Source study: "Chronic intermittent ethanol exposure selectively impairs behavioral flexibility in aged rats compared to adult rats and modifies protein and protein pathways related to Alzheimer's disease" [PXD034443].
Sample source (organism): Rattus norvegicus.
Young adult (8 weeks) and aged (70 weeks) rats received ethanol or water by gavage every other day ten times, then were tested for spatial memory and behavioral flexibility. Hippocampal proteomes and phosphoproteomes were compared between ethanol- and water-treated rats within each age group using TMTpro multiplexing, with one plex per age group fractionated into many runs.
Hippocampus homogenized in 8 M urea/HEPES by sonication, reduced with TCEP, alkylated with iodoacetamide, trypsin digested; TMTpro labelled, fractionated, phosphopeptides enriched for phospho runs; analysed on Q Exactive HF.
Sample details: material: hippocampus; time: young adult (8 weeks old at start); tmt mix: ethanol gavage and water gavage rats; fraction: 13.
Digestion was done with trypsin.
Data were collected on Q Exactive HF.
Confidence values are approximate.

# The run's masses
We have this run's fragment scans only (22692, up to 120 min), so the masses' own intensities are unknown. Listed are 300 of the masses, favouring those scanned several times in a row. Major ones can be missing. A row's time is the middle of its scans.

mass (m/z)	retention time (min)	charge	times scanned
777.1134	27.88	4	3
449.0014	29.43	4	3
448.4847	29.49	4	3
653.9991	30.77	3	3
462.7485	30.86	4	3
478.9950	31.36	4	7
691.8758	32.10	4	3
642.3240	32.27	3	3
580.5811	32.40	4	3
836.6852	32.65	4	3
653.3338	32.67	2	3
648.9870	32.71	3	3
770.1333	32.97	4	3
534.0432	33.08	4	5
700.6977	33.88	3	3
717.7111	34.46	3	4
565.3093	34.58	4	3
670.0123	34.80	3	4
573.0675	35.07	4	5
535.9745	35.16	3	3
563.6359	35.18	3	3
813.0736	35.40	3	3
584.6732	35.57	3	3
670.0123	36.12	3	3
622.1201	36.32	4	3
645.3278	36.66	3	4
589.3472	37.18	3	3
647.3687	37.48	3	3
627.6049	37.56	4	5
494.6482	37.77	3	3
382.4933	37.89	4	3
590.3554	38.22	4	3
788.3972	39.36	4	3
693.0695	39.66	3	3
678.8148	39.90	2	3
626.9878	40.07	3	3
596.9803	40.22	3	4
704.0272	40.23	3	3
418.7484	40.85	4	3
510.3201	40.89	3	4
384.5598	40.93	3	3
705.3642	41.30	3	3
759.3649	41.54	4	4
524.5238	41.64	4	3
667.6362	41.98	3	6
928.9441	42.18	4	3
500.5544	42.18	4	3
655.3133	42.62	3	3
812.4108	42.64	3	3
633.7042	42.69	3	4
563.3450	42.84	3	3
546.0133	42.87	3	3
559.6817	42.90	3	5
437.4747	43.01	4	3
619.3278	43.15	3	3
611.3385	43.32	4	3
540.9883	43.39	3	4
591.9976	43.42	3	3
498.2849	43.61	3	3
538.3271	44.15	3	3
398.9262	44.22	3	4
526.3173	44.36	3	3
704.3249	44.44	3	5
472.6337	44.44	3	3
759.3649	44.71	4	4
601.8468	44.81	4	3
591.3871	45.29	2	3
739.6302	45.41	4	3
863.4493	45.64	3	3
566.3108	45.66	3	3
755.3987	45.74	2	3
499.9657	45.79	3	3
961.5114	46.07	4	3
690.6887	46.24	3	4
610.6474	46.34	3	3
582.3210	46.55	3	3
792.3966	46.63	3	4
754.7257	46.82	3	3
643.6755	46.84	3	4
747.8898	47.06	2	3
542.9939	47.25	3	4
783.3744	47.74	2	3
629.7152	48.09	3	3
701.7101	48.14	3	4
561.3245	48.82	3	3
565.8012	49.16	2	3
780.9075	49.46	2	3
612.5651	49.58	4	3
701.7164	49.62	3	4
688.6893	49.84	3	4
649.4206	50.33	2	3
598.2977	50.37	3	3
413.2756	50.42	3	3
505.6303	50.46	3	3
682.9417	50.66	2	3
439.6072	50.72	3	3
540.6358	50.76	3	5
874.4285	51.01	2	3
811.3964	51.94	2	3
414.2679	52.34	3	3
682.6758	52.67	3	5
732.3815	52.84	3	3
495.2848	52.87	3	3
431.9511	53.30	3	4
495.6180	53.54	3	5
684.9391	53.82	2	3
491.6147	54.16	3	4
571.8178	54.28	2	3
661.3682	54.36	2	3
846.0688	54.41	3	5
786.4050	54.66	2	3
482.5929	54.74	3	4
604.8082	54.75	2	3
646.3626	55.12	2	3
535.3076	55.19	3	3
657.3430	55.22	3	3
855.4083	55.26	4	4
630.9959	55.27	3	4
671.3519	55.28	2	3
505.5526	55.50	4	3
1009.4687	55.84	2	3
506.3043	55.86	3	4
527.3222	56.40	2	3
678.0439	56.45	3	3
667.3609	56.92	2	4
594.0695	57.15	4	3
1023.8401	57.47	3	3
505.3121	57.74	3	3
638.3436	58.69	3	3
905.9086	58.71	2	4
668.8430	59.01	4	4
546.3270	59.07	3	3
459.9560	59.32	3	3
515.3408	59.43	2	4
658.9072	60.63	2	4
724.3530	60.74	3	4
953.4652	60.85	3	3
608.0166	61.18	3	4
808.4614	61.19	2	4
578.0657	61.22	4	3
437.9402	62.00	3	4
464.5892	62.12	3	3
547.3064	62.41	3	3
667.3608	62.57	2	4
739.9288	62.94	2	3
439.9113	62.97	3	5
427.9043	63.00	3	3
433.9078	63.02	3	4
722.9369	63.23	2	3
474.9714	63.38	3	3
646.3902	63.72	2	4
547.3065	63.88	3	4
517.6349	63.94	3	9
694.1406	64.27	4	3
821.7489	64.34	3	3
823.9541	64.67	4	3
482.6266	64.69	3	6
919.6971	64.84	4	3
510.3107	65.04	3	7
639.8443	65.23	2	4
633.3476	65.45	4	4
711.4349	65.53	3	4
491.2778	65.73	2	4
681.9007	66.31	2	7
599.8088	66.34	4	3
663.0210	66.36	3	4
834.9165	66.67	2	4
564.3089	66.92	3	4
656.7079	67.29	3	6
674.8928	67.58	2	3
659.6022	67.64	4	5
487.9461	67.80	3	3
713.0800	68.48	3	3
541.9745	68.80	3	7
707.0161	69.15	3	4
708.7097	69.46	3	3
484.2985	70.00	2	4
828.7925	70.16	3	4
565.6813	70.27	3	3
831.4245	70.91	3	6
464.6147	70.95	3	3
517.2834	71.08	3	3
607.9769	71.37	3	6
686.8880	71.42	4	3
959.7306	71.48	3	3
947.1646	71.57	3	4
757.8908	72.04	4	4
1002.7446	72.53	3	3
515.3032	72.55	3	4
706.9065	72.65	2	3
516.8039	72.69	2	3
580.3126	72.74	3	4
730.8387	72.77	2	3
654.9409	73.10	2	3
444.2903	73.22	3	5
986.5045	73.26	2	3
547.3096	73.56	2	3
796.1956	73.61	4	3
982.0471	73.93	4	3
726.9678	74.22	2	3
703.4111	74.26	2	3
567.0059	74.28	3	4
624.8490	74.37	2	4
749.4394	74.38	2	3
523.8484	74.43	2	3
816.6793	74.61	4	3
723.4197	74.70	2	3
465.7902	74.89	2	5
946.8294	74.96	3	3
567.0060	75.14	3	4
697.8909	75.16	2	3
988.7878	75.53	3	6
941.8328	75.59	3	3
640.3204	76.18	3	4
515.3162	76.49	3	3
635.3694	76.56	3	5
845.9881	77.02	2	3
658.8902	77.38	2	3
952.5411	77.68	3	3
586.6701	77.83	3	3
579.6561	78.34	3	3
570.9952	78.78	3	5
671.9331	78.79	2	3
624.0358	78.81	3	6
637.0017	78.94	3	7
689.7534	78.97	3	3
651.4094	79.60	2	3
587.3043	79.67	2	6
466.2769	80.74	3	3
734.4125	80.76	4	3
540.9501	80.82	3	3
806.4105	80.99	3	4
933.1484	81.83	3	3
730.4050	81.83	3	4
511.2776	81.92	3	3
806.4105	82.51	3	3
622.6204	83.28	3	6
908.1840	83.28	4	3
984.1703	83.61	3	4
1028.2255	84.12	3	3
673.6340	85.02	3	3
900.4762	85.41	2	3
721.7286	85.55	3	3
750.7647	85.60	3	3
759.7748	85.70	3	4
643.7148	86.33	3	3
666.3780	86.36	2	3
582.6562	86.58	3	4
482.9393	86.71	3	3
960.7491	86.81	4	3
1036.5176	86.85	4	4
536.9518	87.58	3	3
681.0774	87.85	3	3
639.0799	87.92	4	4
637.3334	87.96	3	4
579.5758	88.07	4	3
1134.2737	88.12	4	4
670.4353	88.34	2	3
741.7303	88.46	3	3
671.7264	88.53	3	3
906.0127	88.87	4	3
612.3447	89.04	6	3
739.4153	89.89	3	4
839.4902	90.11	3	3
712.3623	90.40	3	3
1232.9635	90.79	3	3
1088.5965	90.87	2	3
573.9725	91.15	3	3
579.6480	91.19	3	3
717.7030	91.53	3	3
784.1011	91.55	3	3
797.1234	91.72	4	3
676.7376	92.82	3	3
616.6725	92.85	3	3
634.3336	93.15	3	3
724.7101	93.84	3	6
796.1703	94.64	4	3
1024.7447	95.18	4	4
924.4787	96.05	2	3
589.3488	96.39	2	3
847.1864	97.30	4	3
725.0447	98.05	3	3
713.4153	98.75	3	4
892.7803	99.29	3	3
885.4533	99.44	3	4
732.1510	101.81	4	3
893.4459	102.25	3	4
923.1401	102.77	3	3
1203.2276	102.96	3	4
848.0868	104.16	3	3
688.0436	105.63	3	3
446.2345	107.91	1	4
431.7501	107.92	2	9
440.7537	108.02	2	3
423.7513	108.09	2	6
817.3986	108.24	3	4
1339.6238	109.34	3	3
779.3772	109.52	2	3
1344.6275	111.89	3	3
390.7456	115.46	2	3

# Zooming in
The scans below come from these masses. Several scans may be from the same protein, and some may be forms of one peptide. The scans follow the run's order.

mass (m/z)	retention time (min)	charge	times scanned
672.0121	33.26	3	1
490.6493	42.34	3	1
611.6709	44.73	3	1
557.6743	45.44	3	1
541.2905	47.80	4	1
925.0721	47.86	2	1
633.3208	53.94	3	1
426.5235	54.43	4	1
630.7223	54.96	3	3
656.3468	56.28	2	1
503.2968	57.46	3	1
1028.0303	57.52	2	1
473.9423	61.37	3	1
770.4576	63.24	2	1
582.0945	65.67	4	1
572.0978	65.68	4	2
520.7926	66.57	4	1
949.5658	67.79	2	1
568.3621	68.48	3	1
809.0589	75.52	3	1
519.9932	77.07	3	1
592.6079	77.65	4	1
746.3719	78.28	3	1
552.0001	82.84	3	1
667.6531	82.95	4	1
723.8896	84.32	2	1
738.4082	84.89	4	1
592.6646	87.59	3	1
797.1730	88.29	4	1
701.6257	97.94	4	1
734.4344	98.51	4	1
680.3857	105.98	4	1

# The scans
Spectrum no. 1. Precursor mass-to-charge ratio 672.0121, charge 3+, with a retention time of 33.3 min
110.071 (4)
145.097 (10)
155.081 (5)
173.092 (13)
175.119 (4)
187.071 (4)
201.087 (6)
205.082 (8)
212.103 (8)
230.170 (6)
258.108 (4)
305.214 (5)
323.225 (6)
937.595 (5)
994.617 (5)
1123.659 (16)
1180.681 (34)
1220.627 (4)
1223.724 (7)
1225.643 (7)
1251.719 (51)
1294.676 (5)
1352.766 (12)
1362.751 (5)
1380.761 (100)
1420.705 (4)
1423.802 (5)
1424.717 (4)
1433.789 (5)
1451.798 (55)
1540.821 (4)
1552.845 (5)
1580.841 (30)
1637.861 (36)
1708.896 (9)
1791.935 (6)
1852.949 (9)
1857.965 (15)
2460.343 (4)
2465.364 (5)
Best match: [TMTpro]-K[TMTpro]EAGEGAEAEGATAD - secure, 99%
Peak labels:
* 1380.761 = b8
* 1451.798 = b9
* 1251.719 = b7
* 1637.861 = b11
* 1180.681 = b6
* 1580.841 = b10
* 1123.659 = b5
* 173.092 = internal-AT
* 1352.766 = a8
* 145.097 = internal-AT-CO
* 1708.896 = b12
* 205.082 = y2
* 1223.724 = a7
* 201.087 = internal-EA
* 1791.935 = b13-H2O
* 1552.845 = a10
* 1423.802 = a9
* 155.081 = internal-AT-H2O
* 1433.789 = b9-H2O
* 937.595 = b3
* 305.214 = tag ion
* 994.617 = b4
* 1362.751 = b8-H2O
* 258.108 = internal-EAG
* 187.071 = y2-H2O

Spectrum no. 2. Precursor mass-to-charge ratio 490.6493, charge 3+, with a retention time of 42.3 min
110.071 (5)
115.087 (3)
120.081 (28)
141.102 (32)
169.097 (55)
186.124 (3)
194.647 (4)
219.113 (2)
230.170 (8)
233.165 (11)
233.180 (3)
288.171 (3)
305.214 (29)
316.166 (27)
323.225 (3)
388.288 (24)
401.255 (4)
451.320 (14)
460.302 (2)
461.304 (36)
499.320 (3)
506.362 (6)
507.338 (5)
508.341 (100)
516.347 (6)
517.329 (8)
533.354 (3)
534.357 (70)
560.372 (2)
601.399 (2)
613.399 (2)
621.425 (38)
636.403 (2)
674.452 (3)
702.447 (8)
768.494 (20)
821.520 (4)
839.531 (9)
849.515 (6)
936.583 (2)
Best match: TK[TMTpro]PAFIGK[TMTpro] - secure, 99%
Peak labels:
* 508.341 = y2
* 534.357 = b2
* 169.097 = internal-PA
* 621.425 = y3
* 141.102 = internal-PA-CO
* 305.214 = tag ion
* 120.081 = imm. F
* 316.166 = internal-PAF
* 768.494 = y4
* 451.320 = y1
* 839.531 = y5
* 702.447 = b4
* 517.329 = b2-NH3
* 506.362 = a2
* 849.515 = b5
* 516.347 = b2-H2O
* 821.520 = a5
* 674.452 = a4
* 601.399 = internal-K[TMTpro]PA
* 936.583 = y6
* 613.399 = b3-H2O
* 219.113 = internal-AF

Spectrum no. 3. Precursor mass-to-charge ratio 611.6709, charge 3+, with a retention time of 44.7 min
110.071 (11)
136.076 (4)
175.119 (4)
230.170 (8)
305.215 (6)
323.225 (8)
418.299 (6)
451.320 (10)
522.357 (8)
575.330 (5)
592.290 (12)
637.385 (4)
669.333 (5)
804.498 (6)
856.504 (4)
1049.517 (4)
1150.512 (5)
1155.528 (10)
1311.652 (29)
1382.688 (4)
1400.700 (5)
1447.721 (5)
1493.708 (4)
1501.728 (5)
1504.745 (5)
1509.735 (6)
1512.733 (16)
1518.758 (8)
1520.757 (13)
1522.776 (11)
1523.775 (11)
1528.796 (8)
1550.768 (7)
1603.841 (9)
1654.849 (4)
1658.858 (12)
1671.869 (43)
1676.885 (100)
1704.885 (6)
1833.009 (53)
Best match: [TMTpro]-MRPLAYC[Carbamidomethyl]DAK[TMTpro] - uncertain, 45% / other - uncertain, 55%
Peak labels:
* 1833.009 = precursor
* 1311.652 = b8
* 451.320 = y1
* 522.357 = y2
* 305.215 = tag ion
* 575.330 = b2-NH3
* 1382.688 = b9
* 856.504 = b5-NH3
* 136.076 = imm. Y
* 637.385 = y3

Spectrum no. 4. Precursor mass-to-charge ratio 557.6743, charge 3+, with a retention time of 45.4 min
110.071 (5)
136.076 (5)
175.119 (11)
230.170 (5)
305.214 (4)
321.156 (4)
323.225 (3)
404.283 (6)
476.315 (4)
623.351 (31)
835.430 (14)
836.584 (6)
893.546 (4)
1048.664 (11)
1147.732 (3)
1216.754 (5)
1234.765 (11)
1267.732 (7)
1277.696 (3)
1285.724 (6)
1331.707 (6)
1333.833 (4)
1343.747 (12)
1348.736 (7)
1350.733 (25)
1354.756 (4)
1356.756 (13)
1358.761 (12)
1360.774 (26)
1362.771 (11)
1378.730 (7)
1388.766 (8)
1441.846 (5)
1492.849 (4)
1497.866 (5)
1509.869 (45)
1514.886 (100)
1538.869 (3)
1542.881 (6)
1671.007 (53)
Best match: [TMTpro]-VK[TMTpro]PDVSVYR - secure, 99%
Peak labels:
* 1671.007 = precursor
* 623.351 = y5
* 835.430 = y7
* 175.119 = y1
* 1048.664 = b4
* 1234.765 = b6
* 1267.732 = y8
* 836.584 = b2
* 404.283 = b1
* 136.076 = imm. Y
* 1216.754 = b6-H2O
* 305.214 = tag ion
* 321.156 = y2-NH3
* 1333.833 = b7
* 1147.732 = b5

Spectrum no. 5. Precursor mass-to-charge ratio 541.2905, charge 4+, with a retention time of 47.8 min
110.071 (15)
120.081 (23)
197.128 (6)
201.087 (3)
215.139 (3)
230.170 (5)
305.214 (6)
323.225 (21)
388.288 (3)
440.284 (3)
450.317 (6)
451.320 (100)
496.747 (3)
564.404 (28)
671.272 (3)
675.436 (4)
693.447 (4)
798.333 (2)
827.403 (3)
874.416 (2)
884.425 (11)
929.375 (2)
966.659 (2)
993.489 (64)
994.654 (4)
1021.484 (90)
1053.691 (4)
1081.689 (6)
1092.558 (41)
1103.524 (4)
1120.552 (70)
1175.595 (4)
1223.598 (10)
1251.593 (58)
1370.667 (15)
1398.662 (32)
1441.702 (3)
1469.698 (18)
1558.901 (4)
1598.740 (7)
Best match: [TMTpro]-FSQC[Carbamidomethyl]GHVMFAEIK[TMTpro] - secure, 99%
Peak labels:
* 451.320 = y1
* 1021.484 = b6
* 1120.552 = b7
* 993.489 = a6
* 1251.593 = b8
* 1092.558 = a7
* 1398.662 = b9
* 564.404 = y2
* 120.081 = imm. F
* 1469.698 = b10
* 110.071 = imm. H
* 1370.667 = a9
* 884.425 = b5
* 1223.598 = a8
* 1598.740 = b11
* 305.214 = tag ion
* 693.447 = y3
* 675.436 = y3-H2O
* 1103.524 = b7-NH3
* 827.403 = b4
* 201.087 = internal-AE
* 1441.702 = a10

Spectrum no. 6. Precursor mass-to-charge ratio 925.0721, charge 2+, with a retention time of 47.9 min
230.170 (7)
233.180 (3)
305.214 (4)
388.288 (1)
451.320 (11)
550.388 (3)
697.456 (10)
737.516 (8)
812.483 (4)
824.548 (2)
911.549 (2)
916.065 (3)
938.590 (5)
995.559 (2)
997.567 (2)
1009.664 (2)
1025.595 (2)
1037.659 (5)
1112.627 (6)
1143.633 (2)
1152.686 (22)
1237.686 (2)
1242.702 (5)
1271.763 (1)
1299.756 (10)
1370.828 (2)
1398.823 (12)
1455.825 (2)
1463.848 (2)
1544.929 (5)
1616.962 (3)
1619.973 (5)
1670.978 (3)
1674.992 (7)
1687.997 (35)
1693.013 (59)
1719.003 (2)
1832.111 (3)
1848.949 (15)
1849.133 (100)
Best match: [TMTpro]-K[TMTpro]SNVDFVK[TMTpro] - secure, 99%
Peak labels:
* 1849.133 = precursor
* 1152.686 = b5
* 1398.823 = b7
* 451.320 = y1
* 697.456 = y3
* 1299.756 = b6
* 737.516 = b1
* 1112.627 = y7
* 938.590 = b3
* 1037.659 = b4
* 812.483 = y4
* 305.214 = tag ion
* 550.388 = y2
* 916.065 = precursor-H2O 2+
* 824.548 = b2
* 1009.664 = a4
* 1025.595 = y6
* 1370.828 = a7
* 911.549 = y5
* 1271.763 = a6

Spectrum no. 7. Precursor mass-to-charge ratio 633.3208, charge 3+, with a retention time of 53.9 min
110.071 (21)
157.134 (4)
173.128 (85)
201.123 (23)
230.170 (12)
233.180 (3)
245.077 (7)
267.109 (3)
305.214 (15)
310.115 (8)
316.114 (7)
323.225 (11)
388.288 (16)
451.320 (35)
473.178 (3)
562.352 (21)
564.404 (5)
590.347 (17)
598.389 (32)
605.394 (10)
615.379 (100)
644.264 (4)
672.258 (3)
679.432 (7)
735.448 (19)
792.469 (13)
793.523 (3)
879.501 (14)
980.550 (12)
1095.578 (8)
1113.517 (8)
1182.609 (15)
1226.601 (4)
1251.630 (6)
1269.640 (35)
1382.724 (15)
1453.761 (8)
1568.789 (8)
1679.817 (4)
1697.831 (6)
Best match: SLEDALSSDTSGHFK[TMTpro] - secure, 99%
Peak labels:
* 173.128 = a2
* 451.320 = y1
* 1269.640 = y9
* 598.389 = y2
* 201.123 = b2
* 110.071 = imm. H
* 735.448 = y3
* 305.214 = tag ion
* 1182.609 = y8
* 1382.724 = y10
* 879.501 = y5
* 792.469 = y4
* 980.550 = y6
* 1095.578 = y7
* 1453.761 = y11
* 1568.789 = y12
* 316.114 = internal-EDA
* 245.077 = internal-ED
* 1697.831 = y13
* 1251.630 = y9-H2O
* 1679.817 = y13-H2O

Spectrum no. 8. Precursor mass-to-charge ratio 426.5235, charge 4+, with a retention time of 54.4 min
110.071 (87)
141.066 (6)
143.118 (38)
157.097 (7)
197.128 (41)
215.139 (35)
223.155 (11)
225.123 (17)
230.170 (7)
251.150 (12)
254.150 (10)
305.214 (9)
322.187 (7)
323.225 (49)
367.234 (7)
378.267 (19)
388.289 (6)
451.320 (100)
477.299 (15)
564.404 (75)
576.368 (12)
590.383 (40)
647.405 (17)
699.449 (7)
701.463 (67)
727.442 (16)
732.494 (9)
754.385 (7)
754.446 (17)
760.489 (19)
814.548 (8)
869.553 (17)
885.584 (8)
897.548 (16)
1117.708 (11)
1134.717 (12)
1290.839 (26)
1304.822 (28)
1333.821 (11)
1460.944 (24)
Best match: [TMTpro]-ELGITALHIK[TMTpro] - probable, 95%
Peak labels:
* 451.320 = y1
* 110.071 = imm. H
* 564.404 = y2
* 701.463 = y3
* 576.368 = a3
* 305.214 = tag ion
* 885.584 = y5
* 814.548 = y4
* 322.187 = internal-ALH

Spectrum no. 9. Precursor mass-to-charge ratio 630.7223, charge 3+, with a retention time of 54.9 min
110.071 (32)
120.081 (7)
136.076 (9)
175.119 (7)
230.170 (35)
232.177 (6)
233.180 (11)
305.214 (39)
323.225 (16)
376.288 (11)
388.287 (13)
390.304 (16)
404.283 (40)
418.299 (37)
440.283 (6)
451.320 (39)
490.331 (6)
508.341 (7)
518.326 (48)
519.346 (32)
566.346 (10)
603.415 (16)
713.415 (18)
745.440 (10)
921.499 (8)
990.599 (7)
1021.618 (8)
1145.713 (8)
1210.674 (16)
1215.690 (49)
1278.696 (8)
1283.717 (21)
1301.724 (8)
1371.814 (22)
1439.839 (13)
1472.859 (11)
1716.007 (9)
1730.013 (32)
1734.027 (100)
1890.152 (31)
Best match: [TMTpro]-LTPEK[TMTpro]FDK[TMTpro] - secure, 99%
Peak labels:
* 305.214 = tag ion
* 451.320 = y1
* 418.299 = b1
* 519.346 = b2
* 1890.152 = precursor
* 1371.814 = y6
* 713.415 = y3
* 390.304 = a1
* 1439.839 = b7
* 1472.859 = y7
* 566.346 = y2
* 745.440 = b4
* 921.499 = internal-PEK[TMTpro]FD
* 1145.713 = y4
* 120.081 = imm. F

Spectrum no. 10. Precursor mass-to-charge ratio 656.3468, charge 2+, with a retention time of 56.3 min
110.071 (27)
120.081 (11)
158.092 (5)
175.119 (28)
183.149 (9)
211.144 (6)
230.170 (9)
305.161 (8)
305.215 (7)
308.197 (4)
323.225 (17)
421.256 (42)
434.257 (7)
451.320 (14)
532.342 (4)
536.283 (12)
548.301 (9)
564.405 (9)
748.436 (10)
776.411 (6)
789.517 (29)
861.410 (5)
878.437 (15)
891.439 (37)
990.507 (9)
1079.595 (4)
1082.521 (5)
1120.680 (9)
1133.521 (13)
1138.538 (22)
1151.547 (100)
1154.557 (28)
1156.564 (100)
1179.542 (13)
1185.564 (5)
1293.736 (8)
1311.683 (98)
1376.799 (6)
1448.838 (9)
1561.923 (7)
Best match: [TMTpro]-ENVEDVFR - secure, 99%
Peak labels:
* 1311.683 = precursor
* 421.256 = y3
* 891.439 = b5
* 175.119 = y1
* 878.437 = y7
* 536.283 = y4
* 120.081 = imm. F
* 990.507 = b6
* 548.301 = b2
* 305.161 = y2-NH3
* 305.215 = tag ion
* 434.257 = b1
* 776.411 = b4
* 158.092 = y1-NH3
* 861.410 = y7-NH3

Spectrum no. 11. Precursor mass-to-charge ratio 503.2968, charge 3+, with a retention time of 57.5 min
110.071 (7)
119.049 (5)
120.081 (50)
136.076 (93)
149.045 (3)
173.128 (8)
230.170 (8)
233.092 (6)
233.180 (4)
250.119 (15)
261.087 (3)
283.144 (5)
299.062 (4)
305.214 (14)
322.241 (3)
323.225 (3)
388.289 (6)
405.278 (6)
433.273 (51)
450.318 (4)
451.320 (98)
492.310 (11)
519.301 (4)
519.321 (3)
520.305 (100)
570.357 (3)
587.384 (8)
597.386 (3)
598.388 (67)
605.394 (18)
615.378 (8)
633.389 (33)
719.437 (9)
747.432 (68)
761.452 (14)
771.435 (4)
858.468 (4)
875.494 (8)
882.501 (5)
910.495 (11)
Best match: [TMTpro]-QSINYFK[TMTpro] - secure, 99%
Peak labels:
* 520.305 = b2
* 451.320 = y1
* 136.076 = imm. Y
* 747.432 = b4
* 598.388 = y2
* 433.273 = b1
* 120.081 = imm. F
* 633.389 = b3
* 605.394 = a3
* 761.452 = y3
* 305.214 = tag ion
* 492.310 = a2
* 910.495 = b5
* 719.437 = a4
* 615.378 = b3-H2O
* 875.494 = y4
* 405.278 = a1
* 882.501 = a5
* 858.468 = y4-NH3

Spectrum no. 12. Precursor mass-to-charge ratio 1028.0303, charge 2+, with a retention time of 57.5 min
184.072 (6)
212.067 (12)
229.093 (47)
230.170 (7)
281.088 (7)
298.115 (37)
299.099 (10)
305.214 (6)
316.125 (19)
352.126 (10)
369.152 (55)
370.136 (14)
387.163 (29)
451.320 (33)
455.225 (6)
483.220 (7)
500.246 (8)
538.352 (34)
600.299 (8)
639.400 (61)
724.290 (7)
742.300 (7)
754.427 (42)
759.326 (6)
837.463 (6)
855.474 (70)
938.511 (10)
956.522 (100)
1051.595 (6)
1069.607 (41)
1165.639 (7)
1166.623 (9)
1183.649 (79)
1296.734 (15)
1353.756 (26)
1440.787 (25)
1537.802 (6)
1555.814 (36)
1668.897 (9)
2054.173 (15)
Best match: NNSAIDSGINLTTDTSK[TMTpro] - secure, 99%
Peak labels:
* 956.522 = y6
* 1183.649 = y8
* 855.474 = y5
* 639.400 = y3
* 369.152 = b4-H2O
* 229.093 = b2
* 754.427 = y4
* 1069.607 = y7
* 298.115 = b3-H2O
* 1555.814 = y12
* 538.352 = y2
* 451.320 = y1
* 387.163 = b4
* 1353.756 = y10
* 1440.787 = y11
* 316.125 = b3
* 1296.734 = y9
* 370.136 = b4-NH3
* 212.067 = b2-NH3
* 938.511 = y6-H2O
* 299.099 = b3-NH3
* 1166.623 = y8-NH3
* 1668.897 = y13
* 500.246 = b5
* 1165.639 = y8-H2O
* 742.300 = b8-NH3
* 483.220 = b5-NH3
* 837.463 = y5-H2O
* 1537.802 = y12-H2O
* 1051.595 = y7-H2O
* 305.214 = tag ion
* 759.326 = b8

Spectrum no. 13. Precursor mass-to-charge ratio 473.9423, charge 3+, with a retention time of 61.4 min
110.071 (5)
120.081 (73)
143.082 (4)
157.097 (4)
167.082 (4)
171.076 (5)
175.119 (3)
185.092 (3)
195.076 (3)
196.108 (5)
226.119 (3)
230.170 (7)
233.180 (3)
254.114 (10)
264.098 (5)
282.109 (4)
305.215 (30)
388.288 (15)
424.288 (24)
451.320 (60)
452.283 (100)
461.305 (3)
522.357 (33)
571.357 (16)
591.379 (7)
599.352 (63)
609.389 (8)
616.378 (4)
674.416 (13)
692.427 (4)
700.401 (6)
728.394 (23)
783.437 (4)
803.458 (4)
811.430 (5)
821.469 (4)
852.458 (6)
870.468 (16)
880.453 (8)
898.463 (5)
Best match: [TMTpro]-FFET[Dehydrated]SAK[TMTpro] - probable, 85% / [TMTpro]-FFETS[Dehydrated]AK[TMTpro] - outside chance, 5%
The fragments leave the site open.
Peak labels for the leading candidate:
* 452.283 = b1
* 120.081 = imm. F
* 599.352 = b2
* 451.320 = y1
* 522.357 = y2
* 305.215 = tag ion
* 424.288 = a1
* 728.394 = b3
* 571.357 = a2
* 870.468 = a5
* 674.416 = y4-H2O
* 880.453 = b5-H2O
* 609.389 = y3
* 591.379 = y3-H2O
* 700.401 = a3
* 898.463 = b5
* 171.076 = internal-T[Dehydrated]S
* 811.430 = b4
* 692.427 = y4
* 821.469 = y5
* 783.437 = a4
* 143.082 = internal-T[Dehydrated]S-CO
* 803.458 = y5-H2O

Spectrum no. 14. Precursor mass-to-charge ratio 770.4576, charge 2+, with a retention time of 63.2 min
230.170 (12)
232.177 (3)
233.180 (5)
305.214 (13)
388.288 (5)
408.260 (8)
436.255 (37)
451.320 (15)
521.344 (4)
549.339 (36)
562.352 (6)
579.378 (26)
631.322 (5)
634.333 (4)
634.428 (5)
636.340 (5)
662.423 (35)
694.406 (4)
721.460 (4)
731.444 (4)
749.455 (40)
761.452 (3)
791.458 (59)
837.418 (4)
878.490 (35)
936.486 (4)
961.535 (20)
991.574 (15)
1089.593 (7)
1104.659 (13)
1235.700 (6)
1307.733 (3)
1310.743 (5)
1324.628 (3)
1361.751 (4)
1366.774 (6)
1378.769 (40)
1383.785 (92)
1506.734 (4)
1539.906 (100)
Best match: [TMTpro]-MLLSPDQK[TMTpro] - secure, 99%
Peak labels:
* 1539.906 = precursor
* 791.458 = y4
* 749.455 = b4
* 436.255 = b1
* 549.339 = b2
* 878.490 = y5
* 662.423 = b3
* 579.378 = y2
* 961.535 = b6
* 991.574 = y6
* 451.320 = y1
* 1104.659 = y7
* 305.214 = tag ion
* 408.260 = a1
* 1089.593 = b7
* 562.352 = y2-NH3
* 634.428 = a3
* 731.444 = b4-H2O
* 721.460 = a4
* 694.406 = y3
* 521.344 = a2
* 761.452 = precursor-H2O 2+

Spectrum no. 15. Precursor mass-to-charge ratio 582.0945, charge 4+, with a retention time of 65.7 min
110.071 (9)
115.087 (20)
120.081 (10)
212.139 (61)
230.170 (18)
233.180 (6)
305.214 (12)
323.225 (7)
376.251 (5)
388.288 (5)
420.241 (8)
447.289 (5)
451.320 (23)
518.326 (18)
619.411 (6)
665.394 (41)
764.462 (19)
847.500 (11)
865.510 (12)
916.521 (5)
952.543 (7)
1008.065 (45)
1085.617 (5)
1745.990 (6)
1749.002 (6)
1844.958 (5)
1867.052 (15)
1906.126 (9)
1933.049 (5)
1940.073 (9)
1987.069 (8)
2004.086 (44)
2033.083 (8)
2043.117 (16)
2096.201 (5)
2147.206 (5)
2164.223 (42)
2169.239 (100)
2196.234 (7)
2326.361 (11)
Best match: unidentified

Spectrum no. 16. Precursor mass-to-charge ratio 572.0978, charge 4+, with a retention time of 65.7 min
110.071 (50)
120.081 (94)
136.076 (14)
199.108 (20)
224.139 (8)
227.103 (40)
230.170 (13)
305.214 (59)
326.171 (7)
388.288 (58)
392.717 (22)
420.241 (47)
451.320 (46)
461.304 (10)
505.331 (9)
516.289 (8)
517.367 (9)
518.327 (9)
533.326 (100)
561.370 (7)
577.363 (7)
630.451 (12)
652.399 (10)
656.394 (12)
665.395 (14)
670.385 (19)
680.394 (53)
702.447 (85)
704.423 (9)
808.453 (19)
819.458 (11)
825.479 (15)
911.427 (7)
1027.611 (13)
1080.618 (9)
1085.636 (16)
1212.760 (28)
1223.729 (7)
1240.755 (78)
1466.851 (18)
Best match: [TMTpro]-DLFQK[TMTpro]PEVST[Dehydrated]VK[TMTpro] - uncertain, 50% / [TMTpro]-DLFQK[TMTpro]PEVS[Dehydrated]TVK[TMTpro] - outside chance, 35% / other - outside chance, 15%
The fragments leave the site open.
Peak labels for the leading candidate:
* 533.326 = b2
* 120.081 = imm. F
* 702.447 = y4-H2O
* 1240.755 = b5
* 305.214 = tag ion
* 680.394 = b3
* 420.241 = b1
* 451.320 = y1
* 227.103 = internal-PE
* 1212.760 = a5
* 199.108 = internal-PE-CO
* 808.453 = b4
* 1466.851 = b7
* 1027.611 = y7-H2O
* 652.399 = a3
* 505.331 = a2
* 1223.729 = b5-NH3
* 561.370 = internal-QK[TMTpro]
* 326.171 = internal-PEV

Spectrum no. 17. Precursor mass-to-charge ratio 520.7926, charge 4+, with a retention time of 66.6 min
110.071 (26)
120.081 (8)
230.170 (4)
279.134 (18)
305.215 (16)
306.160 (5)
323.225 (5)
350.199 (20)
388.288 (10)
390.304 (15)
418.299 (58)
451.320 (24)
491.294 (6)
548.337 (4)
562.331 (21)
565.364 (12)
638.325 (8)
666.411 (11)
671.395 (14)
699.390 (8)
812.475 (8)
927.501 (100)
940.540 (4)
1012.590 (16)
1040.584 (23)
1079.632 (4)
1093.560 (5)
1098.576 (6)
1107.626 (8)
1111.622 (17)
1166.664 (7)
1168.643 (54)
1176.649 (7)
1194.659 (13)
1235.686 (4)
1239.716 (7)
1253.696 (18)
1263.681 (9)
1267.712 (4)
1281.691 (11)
Best match: [TMTpro]-WAHLDIAGVM[Oxidation]TNK[TMTpro] - secure, 99%
Peak labels:
* 927.501 = b5
* 1168.643 = b8
* 110.071 = imm. H
* 451.320 = y1
* 1040.584 = b6
* 562.331 = b2
* 350.199 = b3 2+
* 1111.622 = b7
* 1012.590 = a6
* 305.215 = tag ion
* 671.395 = a3
* 565.364 = y2
* 666.411 = y3
* 812.475 = b4
* 699.390 = b3
* 1239.716 = a9
* 491.294 = b1
* 1267.712 = b9
* 548.337 = y2-NH3

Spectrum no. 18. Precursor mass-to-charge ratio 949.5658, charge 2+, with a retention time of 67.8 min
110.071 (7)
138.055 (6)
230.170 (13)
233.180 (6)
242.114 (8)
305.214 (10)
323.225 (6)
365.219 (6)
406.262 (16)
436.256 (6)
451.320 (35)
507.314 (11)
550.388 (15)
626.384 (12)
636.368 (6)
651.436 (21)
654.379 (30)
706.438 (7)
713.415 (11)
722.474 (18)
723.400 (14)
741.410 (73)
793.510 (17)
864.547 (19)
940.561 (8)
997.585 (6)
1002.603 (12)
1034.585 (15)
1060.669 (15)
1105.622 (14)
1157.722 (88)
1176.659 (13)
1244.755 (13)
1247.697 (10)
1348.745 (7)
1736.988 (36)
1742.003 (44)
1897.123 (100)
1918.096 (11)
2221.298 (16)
Best match: [TMTpro]-TTFSPPVAAATVK[TMTpro] - secure, 99%
Peak labels:
* 1157.722 = y9
* 741.410 = b4
* 451.320 = y1
* 654.379 = b3
* 651.436 = y3
* 864.547 = y6
* 722.474 = y4
* 793.510 = y5
* 406.262 = b1
* 1060.669 = y8
* 550.388 = y2
* 1034.585 = b7
* 1105.622 = b8
* 723.400 = b4-H2O
* 1244.755 = y10
* 1176.659 = b9
* 626.384 = a3
* 713.415 = a4
* 507.314 = b2
* 305.214 = tag ion
* 1247.697 = b10
* 940.561 = precursor-H2O 2+
* 1348.745 = b11
* 636.368 = b3-H2O
* 436.256 = internal-PPVAA
* 365.219 = internal-PPVA

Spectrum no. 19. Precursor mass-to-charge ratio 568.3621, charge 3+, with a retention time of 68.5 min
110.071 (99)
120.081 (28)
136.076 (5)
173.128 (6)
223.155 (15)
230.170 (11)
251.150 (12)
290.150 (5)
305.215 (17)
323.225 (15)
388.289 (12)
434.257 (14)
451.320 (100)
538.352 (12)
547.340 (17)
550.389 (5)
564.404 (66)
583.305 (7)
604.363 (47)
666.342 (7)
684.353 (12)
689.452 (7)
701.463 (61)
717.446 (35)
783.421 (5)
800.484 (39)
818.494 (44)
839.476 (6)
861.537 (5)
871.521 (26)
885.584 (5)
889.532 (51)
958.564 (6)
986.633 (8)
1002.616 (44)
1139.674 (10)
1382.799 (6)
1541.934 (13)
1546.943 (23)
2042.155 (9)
Same neutral mass as scan 8, at another charge, but 14 min later. Shared peaks include that scan's y1, y2, y3 and y5.
Best match: [TMTpro]-ELGITALHIK[TMTpro] - secure, 99%
Peak labels:
* 451.320 = y1
* 110.071 = imm. H
* 564.404 = y2
* 701.463 = y3
* 889.532 = b6
* 604.363 = b3
* 1002.616 = b7
* 818.494 = b5
* 800.484 = b5-H2O
* 717.446 = b4
* 871.521 = b6-H2O
* 547.340 = b2
* 305.215 = tag ion
* 223.155 = internal-LH-CO
* 434.257 = b1
* 251.150 = internal-LH
* 1139.674 = b8
* 986.633 = y6
* 689.452 = a4
* 885.584 = y5
* 861.537 = a6

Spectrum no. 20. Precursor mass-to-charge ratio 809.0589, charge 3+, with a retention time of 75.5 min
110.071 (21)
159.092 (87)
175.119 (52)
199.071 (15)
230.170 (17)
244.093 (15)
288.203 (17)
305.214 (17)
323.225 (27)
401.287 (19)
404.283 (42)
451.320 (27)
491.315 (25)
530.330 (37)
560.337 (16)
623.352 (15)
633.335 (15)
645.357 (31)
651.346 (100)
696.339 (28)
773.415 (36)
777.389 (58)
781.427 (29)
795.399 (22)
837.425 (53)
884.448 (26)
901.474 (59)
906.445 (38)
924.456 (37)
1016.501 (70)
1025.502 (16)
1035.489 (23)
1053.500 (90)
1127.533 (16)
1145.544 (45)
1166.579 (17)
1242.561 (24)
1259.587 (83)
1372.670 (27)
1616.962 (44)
Best match: [TMTpro]-VSC[Carbamidomethyl]WSELNEDQQDELIR - secure, 99%
Peak labels:
* 651.346 = b3
* 1053.500 = b6
* 159.092 = imm. W
* 1259.587 = y10
* 1016.501 = y8
* 901.474 = y7
* 837.425 = b4
* 175.119 = y1
* 1145.544 = y9
* 404.283 = b1
* 906.445 = b5-H2O
* 924.456 = b5
* 530.330 = y4
* 773.415 = y6
* 645.357 = y5
* 1372.670 = y11
* 884.448 = y7-NH3
* 491.315 = b2
* 1242.561 = y10-NH3
* 1035.489 = b6-H2O
* 401.287 = y3
* 1166.579 = b7
* 288.203 = y2
* 305.214 = tag ion
* 1025.502 = a6
* 1127.533 = y9-H2O
* 623.352 = a3
* 633.335 = b3-H2O
* 244.093 = internal-NE

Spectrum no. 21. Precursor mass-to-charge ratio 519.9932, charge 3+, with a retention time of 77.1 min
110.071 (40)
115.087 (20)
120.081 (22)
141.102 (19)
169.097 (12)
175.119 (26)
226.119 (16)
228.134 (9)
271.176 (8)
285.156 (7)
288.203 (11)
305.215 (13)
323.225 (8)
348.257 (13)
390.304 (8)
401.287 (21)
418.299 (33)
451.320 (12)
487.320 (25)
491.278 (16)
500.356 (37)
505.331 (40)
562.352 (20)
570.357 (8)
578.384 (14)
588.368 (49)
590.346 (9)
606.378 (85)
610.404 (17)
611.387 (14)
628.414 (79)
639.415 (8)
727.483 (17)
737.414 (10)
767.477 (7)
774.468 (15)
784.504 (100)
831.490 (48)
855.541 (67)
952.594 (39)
Best match: [TMTpro]-LSTPAGVQVILR - secure, 99%
Peak labels:
* 784.504 = y7
* 606.378 = b3
* 628.414 = y5
* 855.541 = y8
* 588.368 = b3-H2O
* 831.490 = b6
* 505.331 = b2
* 952.594 = y9
* 500.356 = y4
* 418.299 = b1
* 175.119 = y1
* 487.320 = b2-H2O
* 401.287 = y3
* 141.102 = internal-PA-CO
* 727.483 = y6
* 226.119 = internal-PAG
* 774.468 = b5
* 611.387 = y5-NH3
* 578.384 = a3
* 305.215 = tag ion
* 169.097 = internal-PA
* 288.203 = y2
* 228.134 = internal-VQ
* 390.304 = a1
* 271.176 = y2-NH3
* 285.156 = internal-GVQ
* 767.477 = y7-NH3

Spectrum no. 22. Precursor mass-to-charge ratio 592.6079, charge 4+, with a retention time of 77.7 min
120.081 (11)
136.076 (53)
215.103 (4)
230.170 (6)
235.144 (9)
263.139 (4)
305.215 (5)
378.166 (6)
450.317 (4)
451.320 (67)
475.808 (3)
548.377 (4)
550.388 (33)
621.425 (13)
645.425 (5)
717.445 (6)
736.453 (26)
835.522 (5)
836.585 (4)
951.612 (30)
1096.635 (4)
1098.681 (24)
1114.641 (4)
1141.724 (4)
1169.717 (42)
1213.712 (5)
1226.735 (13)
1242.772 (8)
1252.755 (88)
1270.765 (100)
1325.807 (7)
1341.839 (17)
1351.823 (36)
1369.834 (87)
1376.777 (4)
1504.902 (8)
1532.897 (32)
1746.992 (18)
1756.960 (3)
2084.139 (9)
Best match: [TMTpro]-VK[TMTpro]DFATVYVDAVK[TMTpro] - secure, 99%
Peak labels:
* 1270.765 = b6
* 1252.755 = b6-H2O
* 1369.834 = b7
* 451.320 = y1
* 136.076 = imm. Y
* 1169.717 = b5
* 1351.823 = b7-H2O
* 550.388 = y2
* 1532.897 = b8
* 951.612 = b3
* 736.453 = y4
* 1098.681 = b4
* 1746.992 = b10
* 1341.839 = a7
* 621.425 = y3
* 120.081 = imm. F
* 235.144 = internal-VY-CO
* 1242.772 = a6
* 1504.902 = a8
* 378.166 = internal-YVD
* 835.522 = y5
* 305.215 = tag ion
* 263.139 = internal-VY
* 1141.724 = a5
* 215.103 = internal-VD
* 836.585 = b2

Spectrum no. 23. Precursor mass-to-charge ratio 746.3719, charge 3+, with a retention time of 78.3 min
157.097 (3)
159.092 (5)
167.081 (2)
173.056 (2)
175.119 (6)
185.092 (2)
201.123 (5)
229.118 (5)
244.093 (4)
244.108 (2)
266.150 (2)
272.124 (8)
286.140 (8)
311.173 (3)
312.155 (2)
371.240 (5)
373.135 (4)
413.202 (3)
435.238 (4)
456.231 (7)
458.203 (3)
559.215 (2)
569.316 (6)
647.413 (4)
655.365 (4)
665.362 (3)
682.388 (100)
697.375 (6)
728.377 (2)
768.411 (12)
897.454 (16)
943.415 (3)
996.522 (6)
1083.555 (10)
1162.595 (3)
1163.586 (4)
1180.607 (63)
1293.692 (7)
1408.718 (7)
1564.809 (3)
Best match: no confident match

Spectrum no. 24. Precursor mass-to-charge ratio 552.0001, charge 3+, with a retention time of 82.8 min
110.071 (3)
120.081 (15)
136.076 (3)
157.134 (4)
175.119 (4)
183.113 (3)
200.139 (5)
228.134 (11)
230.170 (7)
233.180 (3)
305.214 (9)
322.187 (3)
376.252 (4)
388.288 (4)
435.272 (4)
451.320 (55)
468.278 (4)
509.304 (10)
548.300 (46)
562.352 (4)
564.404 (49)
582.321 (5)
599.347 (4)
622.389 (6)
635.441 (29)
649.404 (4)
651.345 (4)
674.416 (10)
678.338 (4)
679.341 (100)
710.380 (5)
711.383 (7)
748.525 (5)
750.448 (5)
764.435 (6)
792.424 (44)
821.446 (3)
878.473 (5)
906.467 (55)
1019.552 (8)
Best match: [TMTpro]-AGDMLNLALK[TMTpro] - secure, 99%
Peak labels:
* 679.341 = b4
* 906.467 = b6
* 451.320 = y1
* 564.404 = y2
* 548.300 = b3
* 792.424 = b5
* 635.441 = y3
* 228.134 = internal-LN
* 305.214 = tag ion
* 1019.552 = b7
* 878.473 = a6
* 748.525 = y4
* 200.139 = internal-LN-CO
* 376.252 = b1
* 651.345 = a4

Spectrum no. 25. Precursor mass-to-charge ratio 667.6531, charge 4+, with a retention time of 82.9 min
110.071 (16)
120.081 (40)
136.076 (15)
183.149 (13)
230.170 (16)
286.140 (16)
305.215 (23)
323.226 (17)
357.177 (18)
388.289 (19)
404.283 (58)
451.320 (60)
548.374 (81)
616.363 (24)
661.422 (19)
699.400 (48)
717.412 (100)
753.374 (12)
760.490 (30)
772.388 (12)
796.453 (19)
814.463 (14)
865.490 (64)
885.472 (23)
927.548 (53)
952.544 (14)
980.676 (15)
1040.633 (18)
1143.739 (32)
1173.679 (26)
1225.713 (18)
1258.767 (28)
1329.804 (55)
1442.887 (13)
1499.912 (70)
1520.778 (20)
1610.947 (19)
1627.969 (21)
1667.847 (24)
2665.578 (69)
Best match: [TMTpro]-VPDTPLLQGIADYK[TMTpro]PK[TMTpro] - secure, 99%
Peak labels:
* 717.412 = b4
* 548.374 = y2
* 1499.912 = y8
* 451.320 = y1
* 404.283 = b1
* 1329.804 = y6
* 927.548 = b6
* 699.400 = b4-H2O
* 1143.739 = y4
* 1258.767 = y5
* 616.363 = b3
* 305.215 = tag ion
* 1627.969 = y9
* 796.453 = b5-H2O
* 1610.947 = y9-NH3
* 1225.713 = b9
* 1040.633 = b7
* 357.177 = internal-GIAD
* 136.076 = imm. Y
* 980.676 = y3
* 814.463 = b5
* 1442.887 = y7

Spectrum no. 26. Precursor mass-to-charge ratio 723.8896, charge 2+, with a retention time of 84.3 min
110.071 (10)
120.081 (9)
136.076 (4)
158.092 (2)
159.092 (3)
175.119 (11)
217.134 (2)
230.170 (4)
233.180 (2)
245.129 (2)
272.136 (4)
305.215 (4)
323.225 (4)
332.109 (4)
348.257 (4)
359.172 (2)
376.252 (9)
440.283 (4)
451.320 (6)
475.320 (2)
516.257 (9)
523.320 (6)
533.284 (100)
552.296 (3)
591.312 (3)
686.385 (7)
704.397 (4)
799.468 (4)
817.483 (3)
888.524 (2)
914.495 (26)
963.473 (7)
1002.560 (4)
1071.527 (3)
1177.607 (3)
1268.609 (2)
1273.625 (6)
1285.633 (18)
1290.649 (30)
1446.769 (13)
Best match: [TMTpro]-AFYLDPFNR - secure, 99%
Peak labels:
* 533.284 = y4
* 914.495 = b5
* 1446.769 = precursor
* 175.119 = y1
* 516.257 = y4-NH3
* 120.081 = imm. F
* 376.252 = b1
* 686.385 = b3
* 523.320 = b2
* 305.215 = tag ion
* 136.076 = imm. Y
* 272.136 = y2-NH3
* 348.257 = a1
* 799.468 = b4
* 1071.527 = y8
* 359.172 = internal-PFN
* 158.092 = y1-NH3
* 245.129 = internal-PF
* 217.134 = internal-PF-CO

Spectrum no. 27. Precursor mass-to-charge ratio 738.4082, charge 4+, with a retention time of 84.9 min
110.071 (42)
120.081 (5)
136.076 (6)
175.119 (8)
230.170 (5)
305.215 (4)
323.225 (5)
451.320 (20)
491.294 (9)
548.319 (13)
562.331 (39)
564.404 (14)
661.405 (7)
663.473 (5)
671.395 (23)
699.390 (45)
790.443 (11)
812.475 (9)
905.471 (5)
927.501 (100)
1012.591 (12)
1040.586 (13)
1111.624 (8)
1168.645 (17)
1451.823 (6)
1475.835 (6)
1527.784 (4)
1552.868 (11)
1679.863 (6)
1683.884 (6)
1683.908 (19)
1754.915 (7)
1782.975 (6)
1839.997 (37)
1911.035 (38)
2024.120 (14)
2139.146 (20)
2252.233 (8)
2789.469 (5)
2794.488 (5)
Compared with scan 17, this peptide measures about 870.46 Da heavier. The peaks in common include scan 17's b1, b2, b3, b4, b5, b6, b7 and b8.
Best match: [TMTpro]-WAHLDIAGVMTNK[TMTpro]DEIPYLR - secure, 99%
Peak labels:
* 927.501 = b5
* 699.390 = b3
* 110.071 = imm. H
* 562.331 = b2
* 1911.035 = y14
* 1839.997 = y13
* 671.395 = a3
* 2139.146 = y16
* 1683.908 = y11
* 1168.645 = b8
* 2024.120 = y15
* 548.319 = y4
* 1040.586 = b6
* 1012.591 = a6
* 1552.868 = y10
* 790.443 = y6
* 491.294 = b1
* 812.475 = b4
* 1111.624 = b7
* 2252.233 = y17
* 175.119 = y1
* 661.405 = y5
* 1782.975 = y12
* 1451.823 = y9
* 136.076 = imm. Y
* 905.471 = y7
* 305.215 = tag ion

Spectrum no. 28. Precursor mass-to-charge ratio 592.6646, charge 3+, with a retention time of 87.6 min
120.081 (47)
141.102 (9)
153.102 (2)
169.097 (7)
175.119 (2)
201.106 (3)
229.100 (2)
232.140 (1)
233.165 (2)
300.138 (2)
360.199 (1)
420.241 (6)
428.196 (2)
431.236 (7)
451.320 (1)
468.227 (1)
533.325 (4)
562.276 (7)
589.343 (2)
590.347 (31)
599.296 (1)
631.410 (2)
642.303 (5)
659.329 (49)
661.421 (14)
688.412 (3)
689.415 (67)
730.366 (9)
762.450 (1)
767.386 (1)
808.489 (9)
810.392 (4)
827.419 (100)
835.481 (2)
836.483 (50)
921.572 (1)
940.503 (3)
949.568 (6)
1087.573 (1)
Best match: [TMTpro]-DLGVFIPAPMAQGR - secure, 99%
Peak labels:
* 827.419 = y8
* 689.415 = b4
* 836.483 = b5
* 659.329 = y6
* 120.081 = imm. F
* 590.347 = b3
* 661.421 = a4
* 730.366 = y7
* 141.102 = internal-PA-CO
* 808.489 = a5
* 169.097 = internal-PA
* 431.236 = y4
* 562.276 = y5
* 420.241 = b1
* 949.568 = b6
* 642.303 = y6-NH3
* 810.392 = y8-NH3
* 533.325 = b2
* 201.106 = internal-PM-CO
* 940.503 = y9
* 175.119 = y1
* 229.100 = internal-PM
* 300.138 = internal-APM
* 428.196 = internal-PMAQ
* 921.572 = a6
* 1087.573 = y10
* 360.199 = y3
* 468.227 = internal-PAPMA
* 232.140 = y2

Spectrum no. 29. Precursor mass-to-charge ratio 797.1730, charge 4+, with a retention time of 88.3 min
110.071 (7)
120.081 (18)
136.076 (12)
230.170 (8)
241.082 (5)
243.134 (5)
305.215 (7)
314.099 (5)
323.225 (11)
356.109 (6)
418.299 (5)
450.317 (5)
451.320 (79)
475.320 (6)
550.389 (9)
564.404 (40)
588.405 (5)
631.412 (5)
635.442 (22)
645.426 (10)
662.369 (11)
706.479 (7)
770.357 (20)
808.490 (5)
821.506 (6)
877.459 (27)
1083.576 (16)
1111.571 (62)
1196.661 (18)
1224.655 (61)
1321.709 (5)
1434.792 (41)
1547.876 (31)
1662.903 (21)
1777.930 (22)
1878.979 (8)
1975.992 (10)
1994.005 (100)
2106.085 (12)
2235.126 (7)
Best match: [TMTpro]-IEDSQPHIPLIDDTDLEEDAALK[TMTpro] - secure, 99%
Peak labels:
* 1994.005 = b15
* 451.320 = y1
* 1111.571 = b7
* 1224.655 = b8
* 1434.792 = b10
* 564.404 = y2
* 1547.876 = b11
* 877.459 = b5
* 1777.930 = b13
* 635.442 = y3
* 1662.903 = b12
* 1196.661 = a8
* 1083.576 = a7
* 662.369 = b3
* 1975.992 = b15-H2O
* 1878.979 = b14
* 706.479 = y4
* 305.215 = tag ion
* 110.071 = imm. H
* 821.506 = y5
* 243.134 = internal-LE
* 418.299 = b1
* 1321.709 = b9

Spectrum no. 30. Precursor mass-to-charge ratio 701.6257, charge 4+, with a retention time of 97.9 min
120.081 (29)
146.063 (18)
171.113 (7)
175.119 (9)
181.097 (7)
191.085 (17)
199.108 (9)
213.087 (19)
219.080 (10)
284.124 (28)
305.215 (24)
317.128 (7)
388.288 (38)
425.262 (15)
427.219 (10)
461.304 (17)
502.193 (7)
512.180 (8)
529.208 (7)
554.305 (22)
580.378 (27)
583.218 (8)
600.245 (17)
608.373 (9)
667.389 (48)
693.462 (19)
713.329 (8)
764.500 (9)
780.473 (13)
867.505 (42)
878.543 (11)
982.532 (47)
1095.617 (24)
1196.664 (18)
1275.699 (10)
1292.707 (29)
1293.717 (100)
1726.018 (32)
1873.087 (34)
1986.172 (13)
Best match: MSPDAMNALFK[TMTpro]PTIDSIIEHLR - secure, 99%
Peak labels:
* 1293.717 = y11
* 667.389 = y5
* 982.532 = y8
* 867.505 = y7
* 1873.087 = y13
* 1726.018 = y12
* 120.081 = imm. F
* 284.124 = internal-PDA
* 580.378 = internal-FK[TMTpro]
* 305.215 = tag ion
* 1095.617 = y9
* 554.305 = y4
* 213.087 = internal-PD
* 693.462 = internal-LFK[TMTpro]
* 1196.664 = y10
* 600.245 = internal-PDAMNA
* 191.085 = a2
* 425.262 = y3
* 1986.172 = y14
* 780.473 = y6
* 1275.699 = y11-H2O
* 427.219 = internal-PTID
* 219.080 = b2
* 764.500 = internal-ALFK[TMTpro]
* 199.108 = internal-PT
* 175.119 = y1
* 529.208 = internal-PDAMN
* 181.097 = internal-PT-H2O
* 171.113 = internal-PT-CO
* 317.128 = internal-AMN
* 502.193 = b5

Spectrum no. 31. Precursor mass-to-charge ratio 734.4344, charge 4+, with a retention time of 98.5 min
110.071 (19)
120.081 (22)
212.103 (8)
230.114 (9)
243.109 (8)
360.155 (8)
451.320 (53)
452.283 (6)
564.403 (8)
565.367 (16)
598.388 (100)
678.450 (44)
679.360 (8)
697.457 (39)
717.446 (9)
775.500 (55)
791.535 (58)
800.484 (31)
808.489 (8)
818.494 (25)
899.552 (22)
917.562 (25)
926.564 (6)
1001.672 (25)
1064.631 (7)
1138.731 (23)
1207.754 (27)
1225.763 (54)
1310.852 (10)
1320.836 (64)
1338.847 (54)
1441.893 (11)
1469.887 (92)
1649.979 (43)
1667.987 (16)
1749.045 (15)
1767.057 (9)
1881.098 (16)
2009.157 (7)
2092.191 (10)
Best match: [TMTpro]-FLIIPLHSLMPTVNQTQVFK[TMTpro] - secure, 99%
Peak labels:
* 598.388 = y2
* 1469.887 = b10
* 1320.836 = b9-H2O
* 791.535 = b4
* 1338.847 = b9
* 1225.763 = b8
* 451.320 = y1
* 678.450 = b3
* 1649.979 = b12-H2O
* 697.457 = y3
* 1207.754 = b8-H2O
* 1001.672 = b6
* 1138.731 = b7
* 120.081 = imm. F
* 110.071 = imm. H
* 1667.987 = b12
* 565.367 = b2
* 1881.098 = b14
* 1749.045 = b13-H2O
* 1441.893 = a10
* 2092.191 = b16-H2O
* 1310.852 = a9
* 230.114 = internal-QT
* 1767.057 = b13
* 212.103 = internal-QT-H2O
* 679.360 = internal-PLHSLM
* 808.489 = y4-NH3
* 243.109 = internal-NQ
* 2009.157 = b15
* 926.564 = y5
* 452.283 = b1

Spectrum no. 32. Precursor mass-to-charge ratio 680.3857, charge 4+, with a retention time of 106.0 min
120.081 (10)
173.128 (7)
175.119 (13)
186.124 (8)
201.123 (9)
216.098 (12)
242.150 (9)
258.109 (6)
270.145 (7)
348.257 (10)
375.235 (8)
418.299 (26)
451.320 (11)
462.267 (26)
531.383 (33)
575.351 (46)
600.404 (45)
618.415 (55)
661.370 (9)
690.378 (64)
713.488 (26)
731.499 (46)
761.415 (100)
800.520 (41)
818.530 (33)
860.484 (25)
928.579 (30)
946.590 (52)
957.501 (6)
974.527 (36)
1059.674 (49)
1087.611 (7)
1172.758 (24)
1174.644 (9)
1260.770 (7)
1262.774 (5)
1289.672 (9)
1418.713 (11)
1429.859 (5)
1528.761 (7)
Best match: [TMTpro]-IISLSQLLQEDSLNVADLSSLR - secure, 99%
Peak labels:
* 761.415 = y7
* 690.378 = y6
* 618.415 = b3
* 946.590 = b6
* 1059.674 = b7
* 731.499 = b4
* 575.351 = y5
* 600.404 = b3-H2O
* 800.520 = b5-H2O
* 974.527 = y9
* 531.383 = b2
* 818.530 = b5
* 928.579 = b6-H2O
* 418.299 = b1
* 462.267 = y4
* 713.488 = b4-H2O
* 860.484 = y8
* 1172.758 = b8
* 175.119 = y1
* 216.098 = internal-SQ
* 1418.713 = y13
* 242.150 = internal-QL
* 1174.644 = y11
* 1289.672 = y12
* 201.123 = internal-IS
* 375.235 = y3
* 1087.611 = y10
* 1528.761 = y14-H2O
* 173.128 = internal-IS-CO
* 957.501 = y9-NH3
* 258.109 = internal-QE
* 1429.859 = b10

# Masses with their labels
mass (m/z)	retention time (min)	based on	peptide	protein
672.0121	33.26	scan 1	[TMTpro]-K[TMTpro]EAGEGAEAEGATAD	Marcks
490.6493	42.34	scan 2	TK[TMTpro]PAFIGK[TMTpro]	Ptprd
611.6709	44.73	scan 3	[TMTpro]-MRPLAYC[Carbamidomethyl]DAK[TMTpro] (only a guess)	Anxa6, if the peptide is right
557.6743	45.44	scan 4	[TMTpro]-VK[TMTpro]PDVSVYR	Necap1
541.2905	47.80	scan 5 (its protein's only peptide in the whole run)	[TMTpro]-FSQC[Carbamidomethyl]GHVMFAEIK[TMTpro]	Myef2 (rests on one peptide)
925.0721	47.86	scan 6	[TMTpro]-K[TMTpro]SNVDFVK[TMTpro]	Hspa12a
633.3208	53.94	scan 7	SLEDALSSDTSGHFK[TMTpro]	Anxa6
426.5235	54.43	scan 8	[TMTpro]-ELGITALHIK[TMTpro]	Rps14
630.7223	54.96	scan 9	[TMTpro]-LTPEK[TMTpro]FDK[TMTpro]	Eif4g2
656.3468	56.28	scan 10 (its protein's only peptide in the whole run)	[TMTpro]-ENVEDVFR	Rhof (rests on one peptide)
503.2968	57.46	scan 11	[TMTpro]-QSINYFK[TMTpro]	Vps50
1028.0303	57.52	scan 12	NNSAIDSGINLTTDTSK[TMTpro]	Atp2b2
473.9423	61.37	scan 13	[TMTpro]-FFET[Dehydrated]SAK[TMTpro] (site uncertain)	Rab10 (or a close relative)
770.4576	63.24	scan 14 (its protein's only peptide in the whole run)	[TMTpro]-MLLSPDQK[TMTpro]	Hepacam (rests on one peptide)
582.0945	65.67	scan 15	no label	-
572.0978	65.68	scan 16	[TMTpro]-DLFQK[TMTpro]PEVST[Dehydrated]VK[TMTpro] (site uncertain)	Hspa12a
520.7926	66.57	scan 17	[TMTpro]-WAHLDIAGVM[Oxidation]TNK[TMTpro]	Lap3
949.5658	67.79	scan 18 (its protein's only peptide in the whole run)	[TMTpro]-TTFSPPVAAATVK[TMTpro]	Rap1gap2 (rests on one peptide)
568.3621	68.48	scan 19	[TMTpro]-ELGITALHIK[TMTpro]	Rps14
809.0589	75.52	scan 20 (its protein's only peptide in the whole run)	[TMTpro]-VSC[Carbamidomethyl]WSELNEDQQDELIR	Mtor (rests on one peptide)
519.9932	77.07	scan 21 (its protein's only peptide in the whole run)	[TMTpro]-LSTPAGVQVILR	Mrpl34 (rests on one peptide)
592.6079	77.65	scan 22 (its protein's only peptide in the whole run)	[TMTpro]-VK[TMTpro]DFATVYVDAVK[TMTpro]	Apoa1 (rests on one peptide)
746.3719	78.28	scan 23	no label	-
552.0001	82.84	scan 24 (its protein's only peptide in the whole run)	[TMTpro]-AGDMLNLALK[TMTpro]	Pex13 (rests on one peptide)
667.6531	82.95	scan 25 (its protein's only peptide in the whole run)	[TMTpro]-VPDTPLLQGIADYK[TMTpro]PK[TMTpro]	Tcn2 (rests on one peptide)
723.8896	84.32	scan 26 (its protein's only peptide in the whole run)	[TMTpro]-AFYLDPFNR	Arap2 (rests on one peptide)
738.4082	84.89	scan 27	[TMTpro]-WAHLDIAGVMTNK[TMTpro]DEIPYLR	Lap3
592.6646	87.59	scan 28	[TMTpro]-DLGVFIPAPMAQGR	Eif4g2
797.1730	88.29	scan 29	[TMTpro]-IEDSQPHIPLIDDTDLEEDAALK[TMTpro]	Atp2b2
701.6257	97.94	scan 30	MSPDAMNALFK[TMTpro]PTIDSIIEHLR	Hspa12a
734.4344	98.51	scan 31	[TMTpro]-FLIIPLHSLMPTVNQTQVFK[TMTpro]	Dhx36
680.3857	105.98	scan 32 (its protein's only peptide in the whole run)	[TMTpro]-IISLSQLLQEDSLNVADLSSLR	Psme2 (rests on one peptide)

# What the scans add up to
- Scans 6, 16 and 30: 3 peptides of Heat shock 70 kDa protein 12A (Hspa12a, A0A8I6A691). These scans cover residues 443-450 and 459-492 of its 691 residues.
- Scans 9 and 28: 2 peptides of Eukaryotic translation initiation factor 4 gamma 2 (Eif4g2, A0ABZ3NNC4). These scans cover residues 88-95 and 333-346 of its 906 residues.
- Scans 12 and 29: 2 peptides of Plasma membrane calcium-transporting ATPase 2 (Atp2b2, P11506). These scans cover residues 1175-1197 and 1209-1225 of its 1243 residues.
- Scans 17 and 27: 2 peptides of Cytosol aminopeptidase (Lap3, Q68FS4). These scans cover residues 477-496 of its 519 residues.